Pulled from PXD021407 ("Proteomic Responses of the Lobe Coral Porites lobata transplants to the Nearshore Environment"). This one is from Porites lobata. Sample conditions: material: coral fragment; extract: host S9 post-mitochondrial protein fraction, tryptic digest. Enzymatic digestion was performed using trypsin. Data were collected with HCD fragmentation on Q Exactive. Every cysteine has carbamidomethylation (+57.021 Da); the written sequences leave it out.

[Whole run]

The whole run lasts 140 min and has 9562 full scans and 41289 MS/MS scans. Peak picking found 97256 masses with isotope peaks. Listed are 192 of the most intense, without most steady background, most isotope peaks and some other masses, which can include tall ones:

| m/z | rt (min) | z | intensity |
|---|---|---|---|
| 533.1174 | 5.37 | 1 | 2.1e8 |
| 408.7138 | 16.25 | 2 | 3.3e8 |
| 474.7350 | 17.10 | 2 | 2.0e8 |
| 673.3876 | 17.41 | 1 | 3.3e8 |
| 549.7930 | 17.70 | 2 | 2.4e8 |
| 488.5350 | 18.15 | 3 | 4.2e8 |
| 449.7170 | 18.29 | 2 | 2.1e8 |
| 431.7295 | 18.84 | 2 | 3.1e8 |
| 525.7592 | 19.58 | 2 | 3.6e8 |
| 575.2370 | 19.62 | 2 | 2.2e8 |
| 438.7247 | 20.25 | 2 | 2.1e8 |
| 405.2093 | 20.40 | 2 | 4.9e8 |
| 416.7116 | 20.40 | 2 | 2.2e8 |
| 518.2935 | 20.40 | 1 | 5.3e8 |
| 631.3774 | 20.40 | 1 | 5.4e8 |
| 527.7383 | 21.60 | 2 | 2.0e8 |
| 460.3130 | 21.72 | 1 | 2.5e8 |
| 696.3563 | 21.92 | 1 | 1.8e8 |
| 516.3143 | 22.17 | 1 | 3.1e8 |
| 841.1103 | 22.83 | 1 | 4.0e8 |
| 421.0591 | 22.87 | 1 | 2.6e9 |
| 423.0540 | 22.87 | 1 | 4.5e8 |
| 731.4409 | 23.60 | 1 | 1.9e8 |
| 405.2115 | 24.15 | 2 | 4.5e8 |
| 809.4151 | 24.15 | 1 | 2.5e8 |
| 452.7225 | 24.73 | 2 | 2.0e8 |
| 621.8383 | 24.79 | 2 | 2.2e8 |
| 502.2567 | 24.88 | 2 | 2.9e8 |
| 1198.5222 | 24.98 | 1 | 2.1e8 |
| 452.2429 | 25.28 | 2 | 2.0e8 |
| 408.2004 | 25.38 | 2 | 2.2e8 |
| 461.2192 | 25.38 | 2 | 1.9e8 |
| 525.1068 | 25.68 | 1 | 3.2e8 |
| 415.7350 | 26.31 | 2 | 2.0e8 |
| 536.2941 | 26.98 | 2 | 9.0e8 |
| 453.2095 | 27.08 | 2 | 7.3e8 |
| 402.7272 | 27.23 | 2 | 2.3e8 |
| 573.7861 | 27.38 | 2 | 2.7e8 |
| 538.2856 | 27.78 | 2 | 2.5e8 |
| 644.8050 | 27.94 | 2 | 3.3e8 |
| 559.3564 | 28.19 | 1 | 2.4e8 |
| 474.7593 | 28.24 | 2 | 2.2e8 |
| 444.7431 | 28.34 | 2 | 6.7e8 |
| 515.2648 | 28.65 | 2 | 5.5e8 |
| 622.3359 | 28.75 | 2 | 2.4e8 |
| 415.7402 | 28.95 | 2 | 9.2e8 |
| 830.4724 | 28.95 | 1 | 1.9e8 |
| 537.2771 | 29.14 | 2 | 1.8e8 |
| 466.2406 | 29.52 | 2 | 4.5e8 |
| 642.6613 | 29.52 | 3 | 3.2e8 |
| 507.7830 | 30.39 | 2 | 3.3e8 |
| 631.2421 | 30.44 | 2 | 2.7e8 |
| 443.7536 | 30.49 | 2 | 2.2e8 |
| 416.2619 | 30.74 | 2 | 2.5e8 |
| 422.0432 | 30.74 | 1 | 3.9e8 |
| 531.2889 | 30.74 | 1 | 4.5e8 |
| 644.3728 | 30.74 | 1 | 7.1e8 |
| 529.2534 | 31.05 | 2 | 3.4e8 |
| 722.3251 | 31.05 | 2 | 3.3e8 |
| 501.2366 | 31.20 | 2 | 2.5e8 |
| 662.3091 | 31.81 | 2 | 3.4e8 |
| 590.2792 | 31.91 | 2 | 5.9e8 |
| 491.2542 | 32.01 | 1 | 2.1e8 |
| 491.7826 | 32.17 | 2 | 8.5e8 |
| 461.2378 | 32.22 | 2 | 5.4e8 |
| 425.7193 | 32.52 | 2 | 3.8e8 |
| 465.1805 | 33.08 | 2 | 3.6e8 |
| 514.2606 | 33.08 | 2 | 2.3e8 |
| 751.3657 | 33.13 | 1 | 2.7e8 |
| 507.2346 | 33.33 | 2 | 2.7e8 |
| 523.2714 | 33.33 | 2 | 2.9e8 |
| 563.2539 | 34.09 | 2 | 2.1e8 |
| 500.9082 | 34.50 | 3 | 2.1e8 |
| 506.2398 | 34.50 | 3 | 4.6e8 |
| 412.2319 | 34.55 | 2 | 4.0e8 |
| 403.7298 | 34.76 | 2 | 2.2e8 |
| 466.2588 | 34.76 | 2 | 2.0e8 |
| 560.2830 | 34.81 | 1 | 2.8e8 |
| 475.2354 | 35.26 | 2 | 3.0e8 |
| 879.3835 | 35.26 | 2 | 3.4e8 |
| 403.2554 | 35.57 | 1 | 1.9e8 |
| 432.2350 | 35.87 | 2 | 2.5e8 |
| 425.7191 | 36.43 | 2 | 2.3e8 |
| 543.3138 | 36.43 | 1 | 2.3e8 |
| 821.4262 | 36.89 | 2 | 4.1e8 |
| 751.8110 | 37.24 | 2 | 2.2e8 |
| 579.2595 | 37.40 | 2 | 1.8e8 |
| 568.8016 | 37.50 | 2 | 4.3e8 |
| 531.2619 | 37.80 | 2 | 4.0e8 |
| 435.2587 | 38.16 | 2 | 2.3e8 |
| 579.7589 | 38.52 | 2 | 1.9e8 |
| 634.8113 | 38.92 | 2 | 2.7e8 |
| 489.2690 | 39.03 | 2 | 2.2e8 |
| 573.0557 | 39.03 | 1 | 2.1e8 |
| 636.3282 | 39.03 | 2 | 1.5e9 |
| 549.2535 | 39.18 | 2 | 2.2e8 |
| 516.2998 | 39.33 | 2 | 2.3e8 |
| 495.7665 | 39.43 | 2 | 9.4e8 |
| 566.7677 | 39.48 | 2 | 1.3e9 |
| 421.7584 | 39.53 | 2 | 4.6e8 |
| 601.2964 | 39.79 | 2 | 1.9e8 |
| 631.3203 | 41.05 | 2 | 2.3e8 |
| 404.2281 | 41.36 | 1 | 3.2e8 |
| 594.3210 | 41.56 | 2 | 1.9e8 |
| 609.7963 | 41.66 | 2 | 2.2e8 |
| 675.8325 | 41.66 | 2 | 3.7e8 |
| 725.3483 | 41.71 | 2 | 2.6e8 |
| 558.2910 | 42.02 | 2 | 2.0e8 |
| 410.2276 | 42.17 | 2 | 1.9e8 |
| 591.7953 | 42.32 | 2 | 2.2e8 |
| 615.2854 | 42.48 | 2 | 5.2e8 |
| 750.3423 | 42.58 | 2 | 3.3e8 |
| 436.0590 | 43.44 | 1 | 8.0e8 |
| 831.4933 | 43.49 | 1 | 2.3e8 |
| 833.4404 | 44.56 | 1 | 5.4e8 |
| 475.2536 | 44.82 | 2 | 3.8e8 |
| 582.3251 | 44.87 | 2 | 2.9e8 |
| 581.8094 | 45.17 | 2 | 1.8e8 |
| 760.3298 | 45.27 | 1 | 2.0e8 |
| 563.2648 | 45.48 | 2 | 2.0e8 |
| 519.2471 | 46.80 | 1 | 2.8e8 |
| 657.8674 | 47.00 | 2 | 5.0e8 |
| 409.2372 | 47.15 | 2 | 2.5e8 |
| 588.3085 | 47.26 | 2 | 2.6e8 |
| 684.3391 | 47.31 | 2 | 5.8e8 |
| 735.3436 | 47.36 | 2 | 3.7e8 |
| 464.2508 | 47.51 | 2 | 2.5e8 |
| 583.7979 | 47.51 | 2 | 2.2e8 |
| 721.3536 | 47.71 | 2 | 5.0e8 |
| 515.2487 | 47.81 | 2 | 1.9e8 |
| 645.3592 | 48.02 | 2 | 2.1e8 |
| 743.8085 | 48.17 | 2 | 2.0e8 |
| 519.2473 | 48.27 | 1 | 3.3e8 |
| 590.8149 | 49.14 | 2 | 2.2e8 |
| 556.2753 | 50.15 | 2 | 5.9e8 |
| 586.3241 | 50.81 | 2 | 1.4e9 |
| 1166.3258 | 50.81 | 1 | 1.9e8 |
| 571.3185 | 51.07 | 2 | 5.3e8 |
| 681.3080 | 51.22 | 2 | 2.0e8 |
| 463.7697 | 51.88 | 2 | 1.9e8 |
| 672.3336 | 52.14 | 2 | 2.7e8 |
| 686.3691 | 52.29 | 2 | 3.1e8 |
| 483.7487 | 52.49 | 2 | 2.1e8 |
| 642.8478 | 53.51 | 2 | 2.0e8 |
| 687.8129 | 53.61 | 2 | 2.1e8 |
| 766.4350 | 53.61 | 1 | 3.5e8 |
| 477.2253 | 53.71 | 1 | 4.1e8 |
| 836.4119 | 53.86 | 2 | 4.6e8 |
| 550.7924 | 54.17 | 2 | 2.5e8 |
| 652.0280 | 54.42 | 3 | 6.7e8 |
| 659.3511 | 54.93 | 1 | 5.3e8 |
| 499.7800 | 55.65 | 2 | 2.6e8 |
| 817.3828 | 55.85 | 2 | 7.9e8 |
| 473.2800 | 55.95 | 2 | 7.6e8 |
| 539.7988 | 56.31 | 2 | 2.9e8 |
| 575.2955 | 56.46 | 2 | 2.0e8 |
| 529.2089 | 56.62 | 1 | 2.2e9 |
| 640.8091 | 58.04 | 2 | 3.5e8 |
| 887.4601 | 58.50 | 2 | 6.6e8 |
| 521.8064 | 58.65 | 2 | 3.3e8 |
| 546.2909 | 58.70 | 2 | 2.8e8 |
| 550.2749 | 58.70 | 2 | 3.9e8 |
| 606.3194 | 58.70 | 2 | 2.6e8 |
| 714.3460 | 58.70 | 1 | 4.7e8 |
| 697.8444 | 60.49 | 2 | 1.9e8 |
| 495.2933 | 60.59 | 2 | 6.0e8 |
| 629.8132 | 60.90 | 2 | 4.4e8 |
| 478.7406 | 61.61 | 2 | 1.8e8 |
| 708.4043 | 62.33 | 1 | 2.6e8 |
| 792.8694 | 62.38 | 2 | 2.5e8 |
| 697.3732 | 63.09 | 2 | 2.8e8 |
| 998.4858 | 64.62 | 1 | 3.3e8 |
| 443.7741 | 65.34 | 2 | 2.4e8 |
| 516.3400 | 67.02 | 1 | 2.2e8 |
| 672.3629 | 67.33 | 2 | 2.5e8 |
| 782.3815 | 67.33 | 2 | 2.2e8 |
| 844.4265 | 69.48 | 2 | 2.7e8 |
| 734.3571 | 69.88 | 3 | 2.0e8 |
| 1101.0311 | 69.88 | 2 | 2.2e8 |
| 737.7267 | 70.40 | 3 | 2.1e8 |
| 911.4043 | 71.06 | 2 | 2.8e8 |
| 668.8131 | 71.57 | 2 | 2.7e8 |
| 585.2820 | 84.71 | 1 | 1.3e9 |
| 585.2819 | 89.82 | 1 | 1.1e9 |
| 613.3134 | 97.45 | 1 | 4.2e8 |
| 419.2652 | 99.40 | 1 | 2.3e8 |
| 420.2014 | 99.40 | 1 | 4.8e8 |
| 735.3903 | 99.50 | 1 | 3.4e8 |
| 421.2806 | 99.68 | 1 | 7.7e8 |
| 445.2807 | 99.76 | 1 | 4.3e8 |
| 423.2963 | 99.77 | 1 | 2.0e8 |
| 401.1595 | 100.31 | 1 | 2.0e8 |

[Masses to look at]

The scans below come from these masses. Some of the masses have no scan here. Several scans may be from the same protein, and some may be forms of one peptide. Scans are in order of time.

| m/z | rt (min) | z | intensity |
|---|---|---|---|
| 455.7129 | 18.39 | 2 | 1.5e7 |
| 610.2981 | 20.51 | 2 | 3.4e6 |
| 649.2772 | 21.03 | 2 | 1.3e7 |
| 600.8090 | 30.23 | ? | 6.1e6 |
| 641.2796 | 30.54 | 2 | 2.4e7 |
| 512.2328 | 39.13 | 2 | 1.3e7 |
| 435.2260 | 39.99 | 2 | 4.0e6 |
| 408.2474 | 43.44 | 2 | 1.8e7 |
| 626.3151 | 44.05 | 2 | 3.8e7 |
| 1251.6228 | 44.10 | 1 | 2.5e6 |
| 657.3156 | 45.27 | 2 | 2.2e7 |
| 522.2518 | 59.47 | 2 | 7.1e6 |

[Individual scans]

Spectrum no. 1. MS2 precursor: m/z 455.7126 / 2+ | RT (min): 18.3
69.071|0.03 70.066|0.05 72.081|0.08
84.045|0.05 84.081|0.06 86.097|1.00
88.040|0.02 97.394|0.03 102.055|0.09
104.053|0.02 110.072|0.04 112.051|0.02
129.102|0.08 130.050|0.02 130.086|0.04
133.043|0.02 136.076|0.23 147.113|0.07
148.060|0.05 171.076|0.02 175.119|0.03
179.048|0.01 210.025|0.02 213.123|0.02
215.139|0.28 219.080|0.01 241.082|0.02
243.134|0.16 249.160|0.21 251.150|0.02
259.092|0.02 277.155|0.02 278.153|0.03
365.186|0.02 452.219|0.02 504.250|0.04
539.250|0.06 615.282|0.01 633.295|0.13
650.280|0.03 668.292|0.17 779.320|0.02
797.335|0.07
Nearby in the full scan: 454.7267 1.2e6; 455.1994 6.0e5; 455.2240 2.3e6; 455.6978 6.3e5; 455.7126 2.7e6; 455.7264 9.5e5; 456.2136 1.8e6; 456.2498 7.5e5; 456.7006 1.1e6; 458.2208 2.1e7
Candidates: {"IEESSSMK": 0.99}
Fragment annotation: 84.045 immonium E-H2O, 84.081 immonium K-NH3, 86.097 immonium L/I, 102.055 immonium E, 104.053 immonium M, 129.102 y1-H2O, 130.086 y1-NH3, 147.113 y1, 215.139 a2, 219.080 int SM, 241.082 int EE-H2O, 243.134 b2, 259.092 int EE, 278.153 y2, 365.186 y3, 452.219 y4, 539.250 y5, 650.280 y6-H2O, 668.292 y6, 779.320 y7-H2O, 797.335 y7

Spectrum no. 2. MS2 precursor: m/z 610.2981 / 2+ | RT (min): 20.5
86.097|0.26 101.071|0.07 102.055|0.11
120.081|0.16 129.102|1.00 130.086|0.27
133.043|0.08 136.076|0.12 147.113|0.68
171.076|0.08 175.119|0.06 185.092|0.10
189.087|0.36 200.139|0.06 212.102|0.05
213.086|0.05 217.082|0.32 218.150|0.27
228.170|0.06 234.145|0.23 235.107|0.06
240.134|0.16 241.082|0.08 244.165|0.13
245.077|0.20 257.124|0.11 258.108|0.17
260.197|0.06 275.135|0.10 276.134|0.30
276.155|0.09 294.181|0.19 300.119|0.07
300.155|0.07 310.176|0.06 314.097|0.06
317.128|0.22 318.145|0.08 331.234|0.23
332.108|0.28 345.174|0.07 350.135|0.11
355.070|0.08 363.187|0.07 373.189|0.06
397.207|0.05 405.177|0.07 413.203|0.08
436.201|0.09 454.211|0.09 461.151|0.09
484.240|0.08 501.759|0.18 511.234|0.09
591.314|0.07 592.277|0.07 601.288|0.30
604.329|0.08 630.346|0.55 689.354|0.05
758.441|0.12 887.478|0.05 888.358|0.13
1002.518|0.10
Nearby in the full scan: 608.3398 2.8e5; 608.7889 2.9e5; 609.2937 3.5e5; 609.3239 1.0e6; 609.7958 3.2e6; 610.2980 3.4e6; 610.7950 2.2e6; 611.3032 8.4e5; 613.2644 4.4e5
Candidates: {"SEDEKPSDIAK at M+1": 0.99}
Fragment annotation: 86.097 immonium L/I, 102.055 immonium E, 129.102 y1-H2O, 130.086 y1-NH3, 147.113 y1, 185.092 int PS, 189.087 a2, 200.139 y2-H2O, 217.082 b2, 218.150 y2, 245.077 int ED, 300.119 int PSD, 300.155 int DIA, 314.097 b3-H2O, 331.234 y3, 332.108 b3, 413.203 int PSDI, 461.151 b4, 484.240 int PSDIA, 501.759 y9++, 601.288 parent-NH3++, 630.346 y6, 758.441 y7, 887.478 y8, 888.358 b8, 1002.518 y9

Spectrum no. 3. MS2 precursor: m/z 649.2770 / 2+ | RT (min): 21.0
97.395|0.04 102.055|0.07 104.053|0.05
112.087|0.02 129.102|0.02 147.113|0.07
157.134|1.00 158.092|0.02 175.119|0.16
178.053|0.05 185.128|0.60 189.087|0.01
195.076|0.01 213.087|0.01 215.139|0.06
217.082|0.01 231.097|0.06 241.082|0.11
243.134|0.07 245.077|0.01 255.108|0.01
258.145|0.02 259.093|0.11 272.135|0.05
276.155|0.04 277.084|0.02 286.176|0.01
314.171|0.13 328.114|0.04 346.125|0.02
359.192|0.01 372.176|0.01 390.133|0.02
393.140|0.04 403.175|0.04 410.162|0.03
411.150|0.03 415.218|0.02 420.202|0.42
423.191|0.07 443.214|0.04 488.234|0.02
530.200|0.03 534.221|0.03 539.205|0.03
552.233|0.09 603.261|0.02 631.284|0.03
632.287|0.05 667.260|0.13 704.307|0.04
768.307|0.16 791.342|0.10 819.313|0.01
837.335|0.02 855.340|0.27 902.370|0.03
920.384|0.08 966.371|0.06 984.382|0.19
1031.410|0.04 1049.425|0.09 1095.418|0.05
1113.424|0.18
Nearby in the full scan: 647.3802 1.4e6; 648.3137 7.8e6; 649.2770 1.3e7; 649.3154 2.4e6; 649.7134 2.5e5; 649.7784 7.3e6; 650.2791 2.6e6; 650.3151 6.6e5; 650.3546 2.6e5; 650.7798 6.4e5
Candidates: {"ALEESTDEM(ox)EK": 0.99}
Fragment annotation: 102.055 immonium E, 104.053 immonium M, 129.102 y1-H2O, 147.113 y1, 157.134 a2, 185.128 b2, 189.087 int ST, 215.139 int LE-CO, 217.082 int ES, 231.097 int EE-CO, 241.082 int EE-H2O, 243.134 int LE, 245.077 int DE, 258.145 y2-H2O, 259.093 int EE, 276.155 y2, 277.084 int EM(ox), 286.176 a3, 314.171 b3, 328.114 int EES-H2O, 346.125 int EES, 359.192 y3-CH4SO, 372.176 int LEE, 415.218 a4, 423.191 y3, 443.214 b4, 488.234 y4-CH4SO, 534.221 y4-H2O, 552.233 y4, 603.261 y5-CH4SO, 667.260 y5, 704.307 y6-CH4SO, 768.307 y6, 791.342 y7-CH4SO, 837.335 y7-H2O, 855.340 y7, 920.384 y8-CH4SO, 966.371 y8-H2O, 984.382 y8, 1049.425 y9-CH4SO, 1095.418 y9-H2O, 1113.424 y9

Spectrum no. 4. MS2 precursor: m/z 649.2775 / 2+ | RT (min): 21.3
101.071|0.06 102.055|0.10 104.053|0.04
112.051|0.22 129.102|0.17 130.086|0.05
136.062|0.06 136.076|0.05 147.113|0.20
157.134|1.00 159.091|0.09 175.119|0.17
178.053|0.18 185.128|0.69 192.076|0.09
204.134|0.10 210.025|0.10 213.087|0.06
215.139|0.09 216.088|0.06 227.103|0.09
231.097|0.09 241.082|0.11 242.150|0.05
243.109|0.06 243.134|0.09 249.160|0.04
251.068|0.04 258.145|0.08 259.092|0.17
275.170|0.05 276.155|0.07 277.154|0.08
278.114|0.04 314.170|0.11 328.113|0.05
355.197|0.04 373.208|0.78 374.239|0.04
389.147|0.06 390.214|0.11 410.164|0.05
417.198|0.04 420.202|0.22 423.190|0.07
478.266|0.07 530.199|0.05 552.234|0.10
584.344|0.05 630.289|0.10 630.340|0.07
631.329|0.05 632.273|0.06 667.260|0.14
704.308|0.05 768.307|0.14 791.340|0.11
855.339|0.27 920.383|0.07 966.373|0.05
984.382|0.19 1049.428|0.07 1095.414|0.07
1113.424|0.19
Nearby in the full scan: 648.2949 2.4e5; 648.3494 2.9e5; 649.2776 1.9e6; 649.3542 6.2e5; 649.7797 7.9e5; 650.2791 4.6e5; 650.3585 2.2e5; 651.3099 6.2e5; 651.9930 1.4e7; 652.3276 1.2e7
Same precursor as scan 3 and at about the same time. Recurring here: that scan's y2, y3, y4, y5, y6, y7, y8 and y9.
Candidates: {"ALEESTDEM(ox)EK": 0.99}
Fragment annotation: 102.055 immonium E, 104.053 immonium M, 129.102 y1-H2O, 130.086 y1-NH3, 147.113 y1, 157.134 a2, 185.128 b2, 215.139 int LE-CO, 231.097 int EE-CO, 241.082 int EE-H2O, 243.134 int LE, 258.145 y2-H2O, 259.092 int EE, 276.155 y2, 314.170 b3, 423.190 y3, 552.234 y4, 667.260 y5, 704.308 y6-CH4SO, 768.307 y6, 791.340 y7-CH4SO, 855.339 y7, 920.383 y8-CH4SO, 966.373 y8-H2O, 984.382 y8, 1049.428 y9-CH4SO, 1095.414 y9-H2O, 1113.424 y9

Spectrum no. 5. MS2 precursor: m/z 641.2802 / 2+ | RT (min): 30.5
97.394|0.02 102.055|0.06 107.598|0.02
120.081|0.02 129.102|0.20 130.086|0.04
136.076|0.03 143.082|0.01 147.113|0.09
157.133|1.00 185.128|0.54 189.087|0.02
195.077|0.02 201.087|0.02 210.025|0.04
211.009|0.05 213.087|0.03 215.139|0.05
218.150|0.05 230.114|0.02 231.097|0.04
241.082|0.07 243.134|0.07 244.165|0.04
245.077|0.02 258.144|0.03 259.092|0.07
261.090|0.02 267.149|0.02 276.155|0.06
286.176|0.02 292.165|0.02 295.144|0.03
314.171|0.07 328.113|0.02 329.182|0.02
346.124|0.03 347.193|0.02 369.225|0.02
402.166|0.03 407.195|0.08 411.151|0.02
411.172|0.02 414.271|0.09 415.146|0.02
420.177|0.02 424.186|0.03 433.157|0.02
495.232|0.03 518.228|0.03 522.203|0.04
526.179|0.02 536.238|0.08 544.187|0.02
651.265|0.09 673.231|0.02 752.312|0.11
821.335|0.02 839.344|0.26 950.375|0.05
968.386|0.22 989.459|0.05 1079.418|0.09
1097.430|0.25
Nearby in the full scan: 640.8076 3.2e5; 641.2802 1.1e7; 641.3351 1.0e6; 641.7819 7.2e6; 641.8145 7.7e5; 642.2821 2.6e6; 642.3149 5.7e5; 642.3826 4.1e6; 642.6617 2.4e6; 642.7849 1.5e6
Against scan 3, the neutral mass is about 15.99 Da lighter. Shared peaks include that scan's b2, b3, y1 and y2. Moved by the same mass: scan 3's y3 to 407.195, y4 to 536.238, y5 to 651.265, y6 to 752.312, y7 to 839.344.
Candidates: {"ALEESTDEMEK": 0.99}
Fragment annotation: 102.055 immonium E, 129.102 y1-H2O, 130.086 y1-NH3, 147.113 y1, 157.133 a2, 185.128 b2, 189.087 int ST, 215.139 int LE-CO, 231.097 int EE-CO, 241.082 int EE-H2O, 243.134 int LE, 245.077 int DE, 258.144 y2-H2O, 259.092 int EE, 261.090 int EM, 276.155 y2, 286.176 a3, 314.171 b3, 328.113 int EES-H2O, 346.124 int EES, 407.195 y3, 411.172 y7-H2O++, 420.177 y7++, 433.157 int ESTD, 518.228 y4-H2O, 536.238 y4, 651.265 y5, 752.312 y6, 821.335 y7-H2O, 839.344 y7, 950.375 y8-H2O, 968.386 y8, 1079.418 y9-H2O, 1097.430 y9

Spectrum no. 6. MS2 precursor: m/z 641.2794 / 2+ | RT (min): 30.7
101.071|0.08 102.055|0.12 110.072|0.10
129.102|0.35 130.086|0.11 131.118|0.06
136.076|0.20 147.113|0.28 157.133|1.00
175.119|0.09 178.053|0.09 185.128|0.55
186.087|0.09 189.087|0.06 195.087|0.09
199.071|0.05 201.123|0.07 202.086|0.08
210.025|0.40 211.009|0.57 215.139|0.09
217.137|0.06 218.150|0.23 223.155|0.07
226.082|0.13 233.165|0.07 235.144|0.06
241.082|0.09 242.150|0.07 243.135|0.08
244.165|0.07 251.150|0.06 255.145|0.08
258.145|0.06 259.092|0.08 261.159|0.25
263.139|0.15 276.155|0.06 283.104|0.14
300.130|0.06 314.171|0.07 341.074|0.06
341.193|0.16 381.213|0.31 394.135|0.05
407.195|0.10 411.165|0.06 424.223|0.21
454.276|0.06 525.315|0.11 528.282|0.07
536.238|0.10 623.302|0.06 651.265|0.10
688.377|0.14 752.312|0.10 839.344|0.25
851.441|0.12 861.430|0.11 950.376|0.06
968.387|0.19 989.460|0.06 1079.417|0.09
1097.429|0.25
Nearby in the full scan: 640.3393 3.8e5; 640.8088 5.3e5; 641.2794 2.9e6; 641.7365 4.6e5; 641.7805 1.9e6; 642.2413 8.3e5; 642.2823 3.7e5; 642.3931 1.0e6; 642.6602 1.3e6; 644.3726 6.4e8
The same precursor as scan 5 and at about the same time. Shared peaks include that scan's y2, y3, y4, y5, y6, y7, y8 and y9.
Candidates: {"ALEESTDEMEK": 0.99}
Fragment annotation: 102.055 immonium E, 129.102 y1-H2O, 130.086 y1-NH3, 147.113 y1, 157.133 a2, 185.128 b2, 258.145 y2-H2O, 276.155 y2, 314.171 b3, 407.195 y3, 536.238 y4, 651.265 y5, 752.312 y6, 839.344 y7, 950.376 y8-H2O, 968.387 y8, 1079.417 y9-H2O, 1097.429 y9

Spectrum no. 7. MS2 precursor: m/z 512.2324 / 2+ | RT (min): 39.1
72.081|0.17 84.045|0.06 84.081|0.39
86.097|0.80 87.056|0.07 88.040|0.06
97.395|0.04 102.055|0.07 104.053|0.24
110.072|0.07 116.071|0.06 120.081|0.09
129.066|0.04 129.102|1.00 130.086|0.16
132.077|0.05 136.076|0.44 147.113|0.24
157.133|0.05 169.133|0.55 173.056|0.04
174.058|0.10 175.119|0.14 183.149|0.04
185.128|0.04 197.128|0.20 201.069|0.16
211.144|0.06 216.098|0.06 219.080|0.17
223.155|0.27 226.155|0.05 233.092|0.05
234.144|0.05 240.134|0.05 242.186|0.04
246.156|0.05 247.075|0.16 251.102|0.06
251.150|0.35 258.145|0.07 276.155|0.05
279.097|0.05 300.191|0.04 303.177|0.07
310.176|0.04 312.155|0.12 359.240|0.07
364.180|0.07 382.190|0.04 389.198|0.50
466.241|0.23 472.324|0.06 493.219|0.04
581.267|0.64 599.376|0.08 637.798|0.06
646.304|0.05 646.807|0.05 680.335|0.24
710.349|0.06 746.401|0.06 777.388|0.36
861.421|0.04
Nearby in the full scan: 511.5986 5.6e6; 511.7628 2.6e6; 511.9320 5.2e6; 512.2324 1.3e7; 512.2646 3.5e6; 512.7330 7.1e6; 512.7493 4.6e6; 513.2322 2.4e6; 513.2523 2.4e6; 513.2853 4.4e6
Candidates: {"MDPVDYAGR": 0.99}
Fragment annotation: 72.081 immonium V, 88.040 immonium D, 104.053 immonium M, 136.076 immonium Y, 175.119 y1, 219.080 a2, 247.075 b2, 303.177 y3, 312.155 int DPV, 389.198 y7++, 466.241 y4, 581.267 y5, 680.335 y6, 777.388 y7

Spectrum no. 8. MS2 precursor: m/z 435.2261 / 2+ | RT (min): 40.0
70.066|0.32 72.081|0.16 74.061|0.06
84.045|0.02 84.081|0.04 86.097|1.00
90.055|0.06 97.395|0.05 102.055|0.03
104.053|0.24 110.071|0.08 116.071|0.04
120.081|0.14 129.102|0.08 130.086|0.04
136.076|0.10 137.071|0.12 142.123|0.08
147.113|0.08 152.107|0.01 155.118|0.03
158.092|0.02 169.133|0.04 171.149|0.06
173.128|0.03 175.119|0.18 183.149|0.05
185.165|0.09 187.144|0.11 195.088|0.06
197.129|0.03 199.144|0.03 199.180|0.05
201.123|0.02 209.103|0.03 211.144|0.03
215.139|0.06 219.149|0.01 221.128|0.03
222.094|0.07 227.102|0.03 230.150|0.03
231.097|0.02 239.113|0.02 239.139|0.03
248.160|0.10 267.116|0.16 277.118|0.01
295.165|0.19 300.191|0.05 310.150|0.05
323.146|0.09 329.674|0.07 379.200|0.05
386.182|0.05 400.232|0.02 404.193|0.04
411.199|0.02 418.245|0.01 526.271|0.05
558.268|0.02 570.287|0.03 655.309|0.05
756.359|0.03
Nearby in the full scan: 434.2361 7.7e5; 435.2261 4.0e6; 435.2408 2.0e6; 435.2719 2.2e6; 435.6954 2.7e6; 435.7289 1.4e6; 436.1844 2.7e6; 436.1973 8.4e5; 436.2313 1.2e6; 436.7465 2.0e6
Candidates: {"LTEFMTK": 0.95}
Fragment annotation: 74.061 immonium T, 84.045 immonium E-H2O, 84.081 immonium K-NH3, 86.097 immonium L/I, 102.055 immonium E, 104.053 immonium M, 120.081 immonium F, 129.102 y1-H2O, 130.086 y1-NH3, 147.113 y1, 187.144 a2, 197.129 b2-H2O, 215.139 b2, 230.150 y2-H2O, 231.097 int TE, 248.160 y2, 277.118 int EF, 379.200 y3, 526.271 y4, 655.309 y5, 756.359 y6

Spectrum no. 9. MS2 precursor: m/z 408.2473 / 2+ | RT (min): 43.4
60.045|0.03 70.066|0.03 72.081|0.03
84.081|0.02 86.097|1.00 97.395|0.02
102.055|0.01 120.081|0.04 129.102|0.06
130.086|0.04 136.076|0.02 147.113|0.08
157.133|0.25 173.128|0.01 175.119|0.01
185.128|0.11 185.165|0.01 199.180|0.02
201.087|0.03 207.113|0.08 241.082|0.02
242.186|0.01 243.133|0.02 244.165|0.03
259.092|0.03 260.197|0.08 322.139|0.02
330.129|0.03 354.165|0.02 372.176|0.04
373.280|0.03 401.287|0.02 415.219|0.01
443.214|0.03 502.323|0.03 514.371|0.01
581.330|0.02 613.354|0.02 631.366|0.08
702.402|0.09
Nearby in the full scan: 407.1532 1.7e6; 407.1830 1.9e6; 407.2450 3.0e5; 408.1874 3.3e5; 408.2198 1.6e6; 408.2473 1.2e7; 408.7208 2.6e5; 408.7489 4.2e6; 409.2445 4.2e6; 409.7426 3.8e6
Candidates: {"LAEELLK": 0.50, "LAEELIK": 0.50}
Leucine and isoleucine cannot be told apart here.
Fragment annotation (first sequence): 84.081 immonium K-NH3, 86.097 immonium L/I, 102.055 immonium E, 129.102 y1-H2O, 130.086 y1-NH3, 147.113 y1, 157.133 a2, 185.128 b2, 201.087 int AE, 241.082 int EE-H2O, 242.186 y2-H2O, 243.133 int EL, 259.092 int EE, 260.197 y2, 330.129 int AEE, 354.165 int EEL-H2O, 372.176 int EEL, 373.280 y3, 415.219 a4, 443.214 b4, 502.323 y4, 613.354 y5-H2O, 631.366 y5, 702.402 y6

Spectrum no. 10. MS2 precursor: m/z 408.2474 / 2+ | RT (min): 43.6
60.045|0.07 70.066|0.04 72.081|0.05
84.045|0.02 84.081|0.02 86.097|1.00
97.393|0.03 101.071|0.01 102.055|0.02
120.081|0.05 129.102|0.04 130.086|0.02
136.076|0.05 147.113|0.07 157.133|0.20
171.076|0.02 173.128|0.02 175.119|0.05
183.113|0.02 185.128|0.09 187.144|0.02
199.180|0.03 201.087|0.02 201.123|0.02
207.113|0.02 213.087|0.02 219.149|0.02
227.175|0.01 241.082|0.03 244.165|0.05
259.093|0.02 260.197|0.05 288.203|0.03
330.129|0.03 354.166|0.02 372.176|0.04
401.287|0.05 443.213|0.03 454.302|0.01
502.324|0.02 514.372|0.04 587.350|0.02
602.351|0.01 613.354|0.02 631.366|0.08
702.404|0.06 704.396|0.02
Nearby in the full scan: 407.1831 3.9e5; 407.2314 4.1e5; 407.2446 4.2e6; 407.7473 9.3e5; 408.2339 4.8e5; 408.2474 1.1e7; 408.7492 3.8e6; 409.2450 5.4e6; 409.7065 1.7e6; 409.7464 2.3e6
Candidates: {"LAEILEK": 0.25, "LAEELLK": 0.20, "LAEELIK": 0.20}
Fragment annotation (first sequence): 84.045 immonium E-H2O, 84.081 immonium K-NH3, 86.097 immonium L/I, 102.055 immonium E, 129.102 y1-H2O, 130.086 y1-NH3, 147.113 y1, 157.133 a2, 185.128 b2, 199.180 int IL-CO, 201.087 int AE, 227.175 int IL, 502.324 y4, 613.354 y5-H2O, 631.366 y5, 702.404 y6

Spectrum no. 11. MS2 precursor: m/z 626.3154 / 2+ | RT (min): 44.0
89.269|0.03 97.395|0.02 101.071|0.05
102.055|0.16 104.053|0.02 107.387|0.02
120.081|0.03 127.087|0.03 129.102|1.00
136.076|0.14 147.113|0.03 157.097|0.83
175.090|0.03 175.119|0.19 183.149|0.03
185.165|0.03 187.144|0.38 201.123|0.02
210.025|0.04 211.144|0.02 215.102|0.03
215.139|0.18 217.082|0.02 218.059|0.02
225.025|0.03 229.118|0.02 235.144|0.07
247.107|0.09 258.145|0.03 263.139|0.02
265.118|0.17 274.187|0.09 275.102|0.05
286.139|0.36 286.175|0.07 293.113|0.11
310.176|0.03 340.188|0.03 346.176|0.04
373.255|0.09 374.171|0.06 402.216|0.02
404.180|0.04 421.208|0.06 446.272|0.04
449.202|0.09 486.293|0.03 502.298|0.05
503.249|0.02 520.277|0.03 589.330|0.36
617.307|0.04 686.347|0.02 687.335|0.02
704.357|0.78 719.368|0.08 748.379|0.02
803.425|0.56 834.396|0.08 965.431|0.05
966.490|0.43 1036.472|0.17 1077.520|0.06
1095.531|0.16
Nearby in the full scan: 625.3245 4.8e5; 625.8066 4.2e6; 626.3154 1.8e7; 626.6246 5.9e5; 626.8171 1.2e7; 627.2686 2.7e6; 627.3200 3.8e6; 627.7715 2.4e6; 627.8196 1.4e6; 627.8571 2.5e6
Candidates: {"GVEYVDSEVVR": 0.99}
Fragment annotation: 102.055 immonium E, 129.102 a2, 136.076 immonium Y, 157.097 b2, 175.119 y1, 201.123 int VE-CO, 215.102 int VD, 217.082 int SE, 229.118 int VE, 235.144 int YV-CO, 258.145 a3, 263.139 int YV, 265.118 int EY-CO, 274.187 y2, 275.102 int EY-H2O, 286.139 b3, 293.113 int EY, 373.255 y3, 402.216 y7++, 421.208 a4, 449.202 b4, 502.298 y4, 589.330 y5, 617.307 parent-H2O++, 686.347 y6-H2O, 687.335 y6-NH3, 704.357 y6, 803.425 y7, 966.490 y8, 1095.531 y9

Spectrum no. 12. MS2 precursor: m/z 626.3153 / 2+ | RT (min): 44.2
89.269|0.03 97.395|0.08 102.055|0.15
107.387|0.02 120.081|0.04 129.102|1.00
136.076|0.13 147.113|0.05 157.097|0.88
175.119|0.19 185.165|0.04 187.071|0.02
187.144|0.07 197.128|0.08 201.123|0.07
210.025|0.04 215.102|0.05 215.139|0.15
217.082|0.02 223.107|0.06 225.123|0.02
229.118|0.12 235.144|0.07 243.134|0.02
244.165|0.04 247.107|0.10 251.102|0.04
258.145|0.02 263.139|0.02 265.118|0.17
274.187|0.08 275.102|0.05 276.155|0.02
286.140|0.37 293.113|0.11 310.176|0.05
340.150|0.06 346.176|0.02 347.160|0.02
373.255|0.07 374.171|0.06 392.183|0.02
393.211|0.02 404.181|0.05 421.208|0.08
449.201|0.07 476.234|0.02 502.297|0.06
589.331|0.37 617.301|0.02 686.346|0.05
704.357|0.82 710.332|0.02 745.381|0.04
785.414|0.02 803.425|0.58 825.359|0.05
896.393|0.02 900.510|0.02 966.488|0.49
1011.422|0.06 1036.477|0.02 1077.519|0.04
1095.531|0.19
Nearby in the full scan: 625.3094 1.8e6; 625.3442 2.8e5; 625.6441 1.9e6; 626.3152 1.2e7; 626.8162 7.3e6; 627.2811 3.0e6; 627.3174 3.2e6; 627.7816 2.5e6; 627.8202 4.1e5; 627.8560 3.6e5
Same precursor as scan 11 and at about the same time. Recurring here: scan 11's y2, y3, y4, y5, y6, y7, y8 and y9.
Candidates: {"GVEYVDSEVVR": 0.99}
Fragment annotation: 102.055 immonium E, 129.102 a2, 136.076 immonium Y, 157.097 b2, 175.119 y1, 201.123 int VE-CO, 215.102 int VD, 217.082 int SE, 229.118 int VE, 235.144 int YV-CO, 258.145 a3, 263.139 int YV, 265.118 int EY-CO, 274.187 y2, 275.102 int EY-H2O, 286.140 b3, 293.113 int EY, 373.255 y3, 374.171 int VEY-H2O, 392.183 int VEY, 393.211 y7-H2O++, 421.208 a4, 449.201 b4, 502.297 y4, 589.331 y5, 686.346 y6-H2O, 704.357 y6, 785.414 y7-H2O, 803.425 y7, 966.488 y8, 1095.531 y9

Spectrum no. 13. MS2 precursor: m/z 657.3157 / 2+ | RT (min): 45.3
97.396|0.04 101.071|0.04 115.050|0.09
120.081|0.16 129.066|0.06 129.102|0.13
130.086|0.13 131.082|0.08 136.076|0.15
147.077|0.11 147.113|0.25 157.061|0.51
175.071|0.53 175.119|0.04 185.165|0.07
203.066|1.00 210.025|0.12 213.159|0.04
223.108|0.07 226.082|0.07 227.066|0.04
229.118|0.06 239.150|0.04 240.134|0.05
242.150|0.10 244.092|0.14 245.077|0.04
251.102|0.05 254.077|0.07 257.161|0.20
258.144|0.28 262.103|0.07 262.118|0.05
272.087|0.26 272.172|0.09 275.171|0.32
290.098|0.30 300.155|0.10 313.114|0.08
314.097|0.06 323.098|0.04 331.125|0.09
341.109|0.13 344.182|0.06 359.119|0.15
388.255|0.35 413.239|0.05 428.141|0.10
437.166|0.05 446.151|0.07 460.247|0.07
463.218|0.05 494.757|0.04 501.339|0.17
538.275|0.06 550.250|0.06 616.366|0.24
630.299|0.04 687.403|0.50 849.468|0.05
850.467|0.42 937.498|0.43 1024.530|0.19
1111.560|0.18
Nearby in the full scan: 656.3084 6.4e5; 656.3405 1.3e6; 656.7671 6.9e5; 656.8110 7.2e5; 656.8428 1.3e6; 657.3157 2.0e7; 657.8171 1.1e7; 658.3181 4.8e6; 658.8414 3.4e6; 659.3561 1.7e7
Candidates: {"SDSSSYADIIQK": 0.99}
Fragment annotation: 101.071 immonium Q, 129.102 y1-H2O, 130.086 y1-NH3, 136.076 immonium Y, 147.113 y1, 175.071 a2, 203.066 b2, 223.108 int SY-CO, 229.118 int DI, 242.150 int IQ, 251.102 int SY, 257.161 y2-H2O, 258.144 y2-NH3, 262.103 a3, 272.087 b3-H2O, 275.171 y2, 290.098 b3, 300.155 int ADI, 359.119 b4-H2O, 388.255 y3, 413.239 int ADII, 437.166 int SYAD, 446.151 b5-H2O, 460.247 y8-H2O++, 463.218 int YADI, 501.339 y4, 616.366 y5, 687.403 y6, 850.467 y7, 937.498 y8, 1024.530 y9, 1111.560 y10

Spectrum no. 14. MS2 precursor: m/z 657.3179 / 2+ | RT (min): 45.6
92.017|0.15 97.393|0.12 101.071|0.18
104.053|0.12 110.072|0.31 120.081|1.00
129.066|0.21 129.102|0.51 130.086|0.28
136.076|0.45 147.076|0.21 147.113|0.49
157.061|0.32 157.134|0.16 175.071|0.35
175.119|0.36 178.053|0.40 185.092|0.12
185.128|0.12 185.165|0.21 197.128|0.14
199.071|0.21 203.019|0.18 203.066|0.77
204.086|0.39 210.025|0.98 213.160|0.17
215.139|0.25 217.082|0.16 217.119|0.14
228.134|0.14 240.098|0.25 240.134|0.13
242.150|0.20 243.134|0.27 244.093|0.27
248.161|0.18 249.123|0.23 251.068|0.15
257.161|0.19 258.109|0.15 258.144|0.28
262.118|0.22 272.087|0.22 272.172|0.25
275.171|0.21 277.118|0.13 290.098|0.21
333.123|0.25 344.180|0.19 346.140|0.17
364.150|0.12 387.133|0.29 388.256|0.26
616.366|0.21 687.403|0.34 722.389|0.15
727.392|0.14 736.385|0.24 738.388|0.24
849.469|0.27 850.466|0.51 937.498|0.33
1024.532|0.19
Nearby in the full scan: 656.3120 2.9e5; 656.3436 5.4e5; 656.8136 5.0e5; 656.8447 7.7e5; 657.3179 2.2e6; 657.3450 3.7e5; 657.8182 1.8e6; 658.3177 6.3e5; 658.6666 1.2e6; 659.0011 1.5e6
Same precursor as scan 13 and at about the same time. The peaks in common include that scan's y1, y2, y3, y5, y6, y7, y8 and y9.
Candidates: {"SDSSSYADIIQK": 0.99}
Fragment annotation: 101.071 immonium Q, 129.102 y1-H2O, 130.086 y1-NH3, 136.076 immonium Y, 147.113 y1, 175.071 a2, 203.066 b2, 257.161 y2-H2O, 258.144 y2-NH3, 272.087 b3-H2O, 275.171 y2, 290.098 b3, 388.256 y3, 616.366 y5, 687.403 y6, 850.466 y7, 937.498 y8, 1024.532 y9

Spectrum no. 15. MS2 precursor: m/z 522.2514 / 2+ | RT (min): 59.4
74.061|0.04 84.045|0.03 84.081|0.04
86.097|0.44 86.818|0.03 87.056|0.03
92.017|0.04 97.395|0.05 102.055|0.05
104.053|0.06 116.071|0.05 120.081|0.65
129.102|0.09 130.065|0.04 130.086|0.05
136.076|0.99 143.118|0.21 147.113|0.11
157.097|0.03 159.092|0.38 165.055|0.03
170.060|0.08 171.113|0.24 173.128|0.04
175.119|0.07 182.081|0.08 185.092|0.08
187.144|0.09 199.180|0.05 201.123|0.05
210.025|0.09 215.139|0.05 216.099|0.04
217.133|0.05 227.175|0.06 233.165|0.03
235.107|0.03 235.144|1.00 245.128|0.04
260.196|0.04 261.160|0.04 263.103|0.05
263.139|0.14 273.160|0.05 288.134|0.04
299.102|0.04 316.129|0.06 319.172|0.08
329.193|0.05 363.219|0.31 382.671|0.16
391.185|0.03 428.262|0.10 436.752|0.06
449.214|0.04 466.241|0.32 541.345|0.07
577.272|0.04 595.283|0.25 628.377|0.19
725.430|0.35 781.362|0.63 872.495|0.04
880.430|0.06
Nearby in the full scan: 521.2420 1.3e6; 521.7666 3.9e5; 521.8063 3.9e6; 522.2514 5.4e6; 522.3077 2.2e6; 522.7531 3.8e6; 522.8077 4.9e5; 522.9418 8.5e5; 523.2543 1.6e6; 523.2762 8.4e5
Candidates: {"YVWEFSGR": 0.99}
Fragment annotation: 84.045 immonium E-H2O, 102.055 immonium E, 120.081 immonium F, 136.076 immonium Y, 159.092 immonium W, 175.119 y1, 235.107 int FS, 235.144 a2, 245.128 b2-H2O, 263.139 b2, 288.134 int WE-CO, 316.129 int WE, 319.172 y3, 382.671 y6-NH3++, 391.185 y6++, 449.214 b3, 466.241 y4, 577.272 y5-H2O, 595.283 y5, 781.362 y6, 880.430 y7

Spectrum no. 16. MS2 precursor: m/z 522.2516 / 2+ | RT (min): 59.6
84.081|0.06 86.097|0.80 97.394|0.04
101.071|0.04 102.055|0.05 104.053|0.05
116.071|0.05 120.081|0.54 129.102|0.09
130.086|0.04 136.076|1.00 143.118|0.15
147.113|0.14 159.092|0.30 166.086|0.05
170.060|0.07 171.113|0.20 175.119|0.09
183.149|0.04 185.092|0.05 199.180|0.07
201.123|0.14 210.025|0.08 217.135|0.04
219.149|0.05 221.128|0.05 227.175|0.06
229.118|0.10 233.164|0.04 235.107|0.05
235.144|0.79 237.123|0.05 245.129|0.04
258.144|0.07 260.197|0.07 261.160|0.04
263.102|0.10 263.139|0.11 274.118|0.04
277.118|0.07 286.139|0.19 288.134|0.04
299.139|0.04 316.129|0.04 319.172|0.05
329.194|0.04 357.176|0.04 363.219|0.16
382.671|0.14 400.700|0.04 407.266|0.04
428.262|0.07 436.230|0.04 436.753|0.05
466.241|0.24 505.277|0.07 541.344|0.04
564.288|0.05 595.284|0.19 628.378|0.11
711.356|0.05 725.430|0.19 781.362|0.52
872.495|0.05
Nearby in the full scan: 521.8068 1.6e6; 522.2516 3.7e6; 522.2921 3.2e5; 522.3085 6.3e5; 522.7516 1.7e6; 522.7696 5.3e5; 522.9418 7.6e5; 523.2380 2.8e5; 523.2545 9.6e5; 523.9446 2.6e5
The same precursor as scan 15 and at about the same time. The peaks in common include scan 15's b2, y1, y3, y4, y5 and y6.
Candidates: {"YVWEFSGR": 0.98}
Fragment annotation: 102.055 immonium E, 120.081 immonium F, 136.076 immonium Y, 159.092 immonium W, 175.119 y1, 235.107 int FS, 235.144 a2, 245.129 b2-H2O, 263.139 b2, 277.118 int EF, 288.134 int WE-CO, 316.129 int WE, 319.172 y3, 382.671 y6-NH3++, 466.241 y4, 595.284 y5, 781.362 y6

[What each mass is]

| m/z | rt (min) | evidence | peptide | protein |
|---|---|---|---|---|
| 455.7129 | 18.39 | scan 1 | IEESSSMK | ADP-ribosylglycohydrolase (A0ABN8QIR1) |
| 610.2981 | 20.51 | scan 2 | SEDEKPSDIAK at M+1 | ADP-ribosylglycohydrolase (A0ABN8QIR1) |
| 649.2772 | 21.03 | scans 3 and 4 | ALEESTDEM(ox)EK | RRM domain-containing protein (A0ABN8NKH5) |
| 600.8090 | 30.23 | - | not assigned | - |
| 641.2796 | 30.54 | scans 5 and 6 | ALEESTDEMEK | RRM domain-containing protein (A0ABN8NKH5) |
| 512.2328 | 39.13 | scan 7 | MDPVDYAGR | ADP-ribosylglycohydrolase (A0ABN8QIR1) |
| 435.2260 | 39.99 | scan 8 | LTEFMTK | ADP-ribosylglycohydrolase (A0ABN8QIR1) |
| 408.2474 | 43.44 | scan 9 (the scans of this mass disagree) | LAEELLK (I or L uncertain) | RRM domain-containing protein (A0ABN8NKH5) |
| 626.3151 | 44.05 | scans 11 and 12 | GVEYVDSEVVR | RRM domain-containing protein (A0ABN8NKH5) |
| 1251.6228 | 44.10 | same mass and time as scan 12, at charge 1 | GVEYVDSEVVR | RRM domain-containing protein (A0ABN8NKH5) |
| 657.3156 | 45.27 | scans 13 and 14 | SDSSSYADIIQK | RRM domain-containing protein (A0ABN8NKH5) |
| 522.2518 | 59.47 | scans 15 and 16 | YVWEFSGR | ADP-ribosylglycohydrolase (A0ABN8QIR1) |

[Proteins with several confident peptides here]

- Scans 1, 2, 7, 8, 15 and 16: 5 peptides of ADP-ribosylglycohydrolase (PLOB_00006860, A0ABN8QIR1). These scans cover residues 78-96, 157-163, 234-242 and 285-292 of its 479 residues.
- Scans 3, 4, 5, 6, 9, 11, 12, 13 and 14: 4 peptides of RRM domain-containing protein (PLOB_00019558, A0ABN8NKH5). These scans cover residues 153-171, 175-185 and 202-212 of its 405 residues.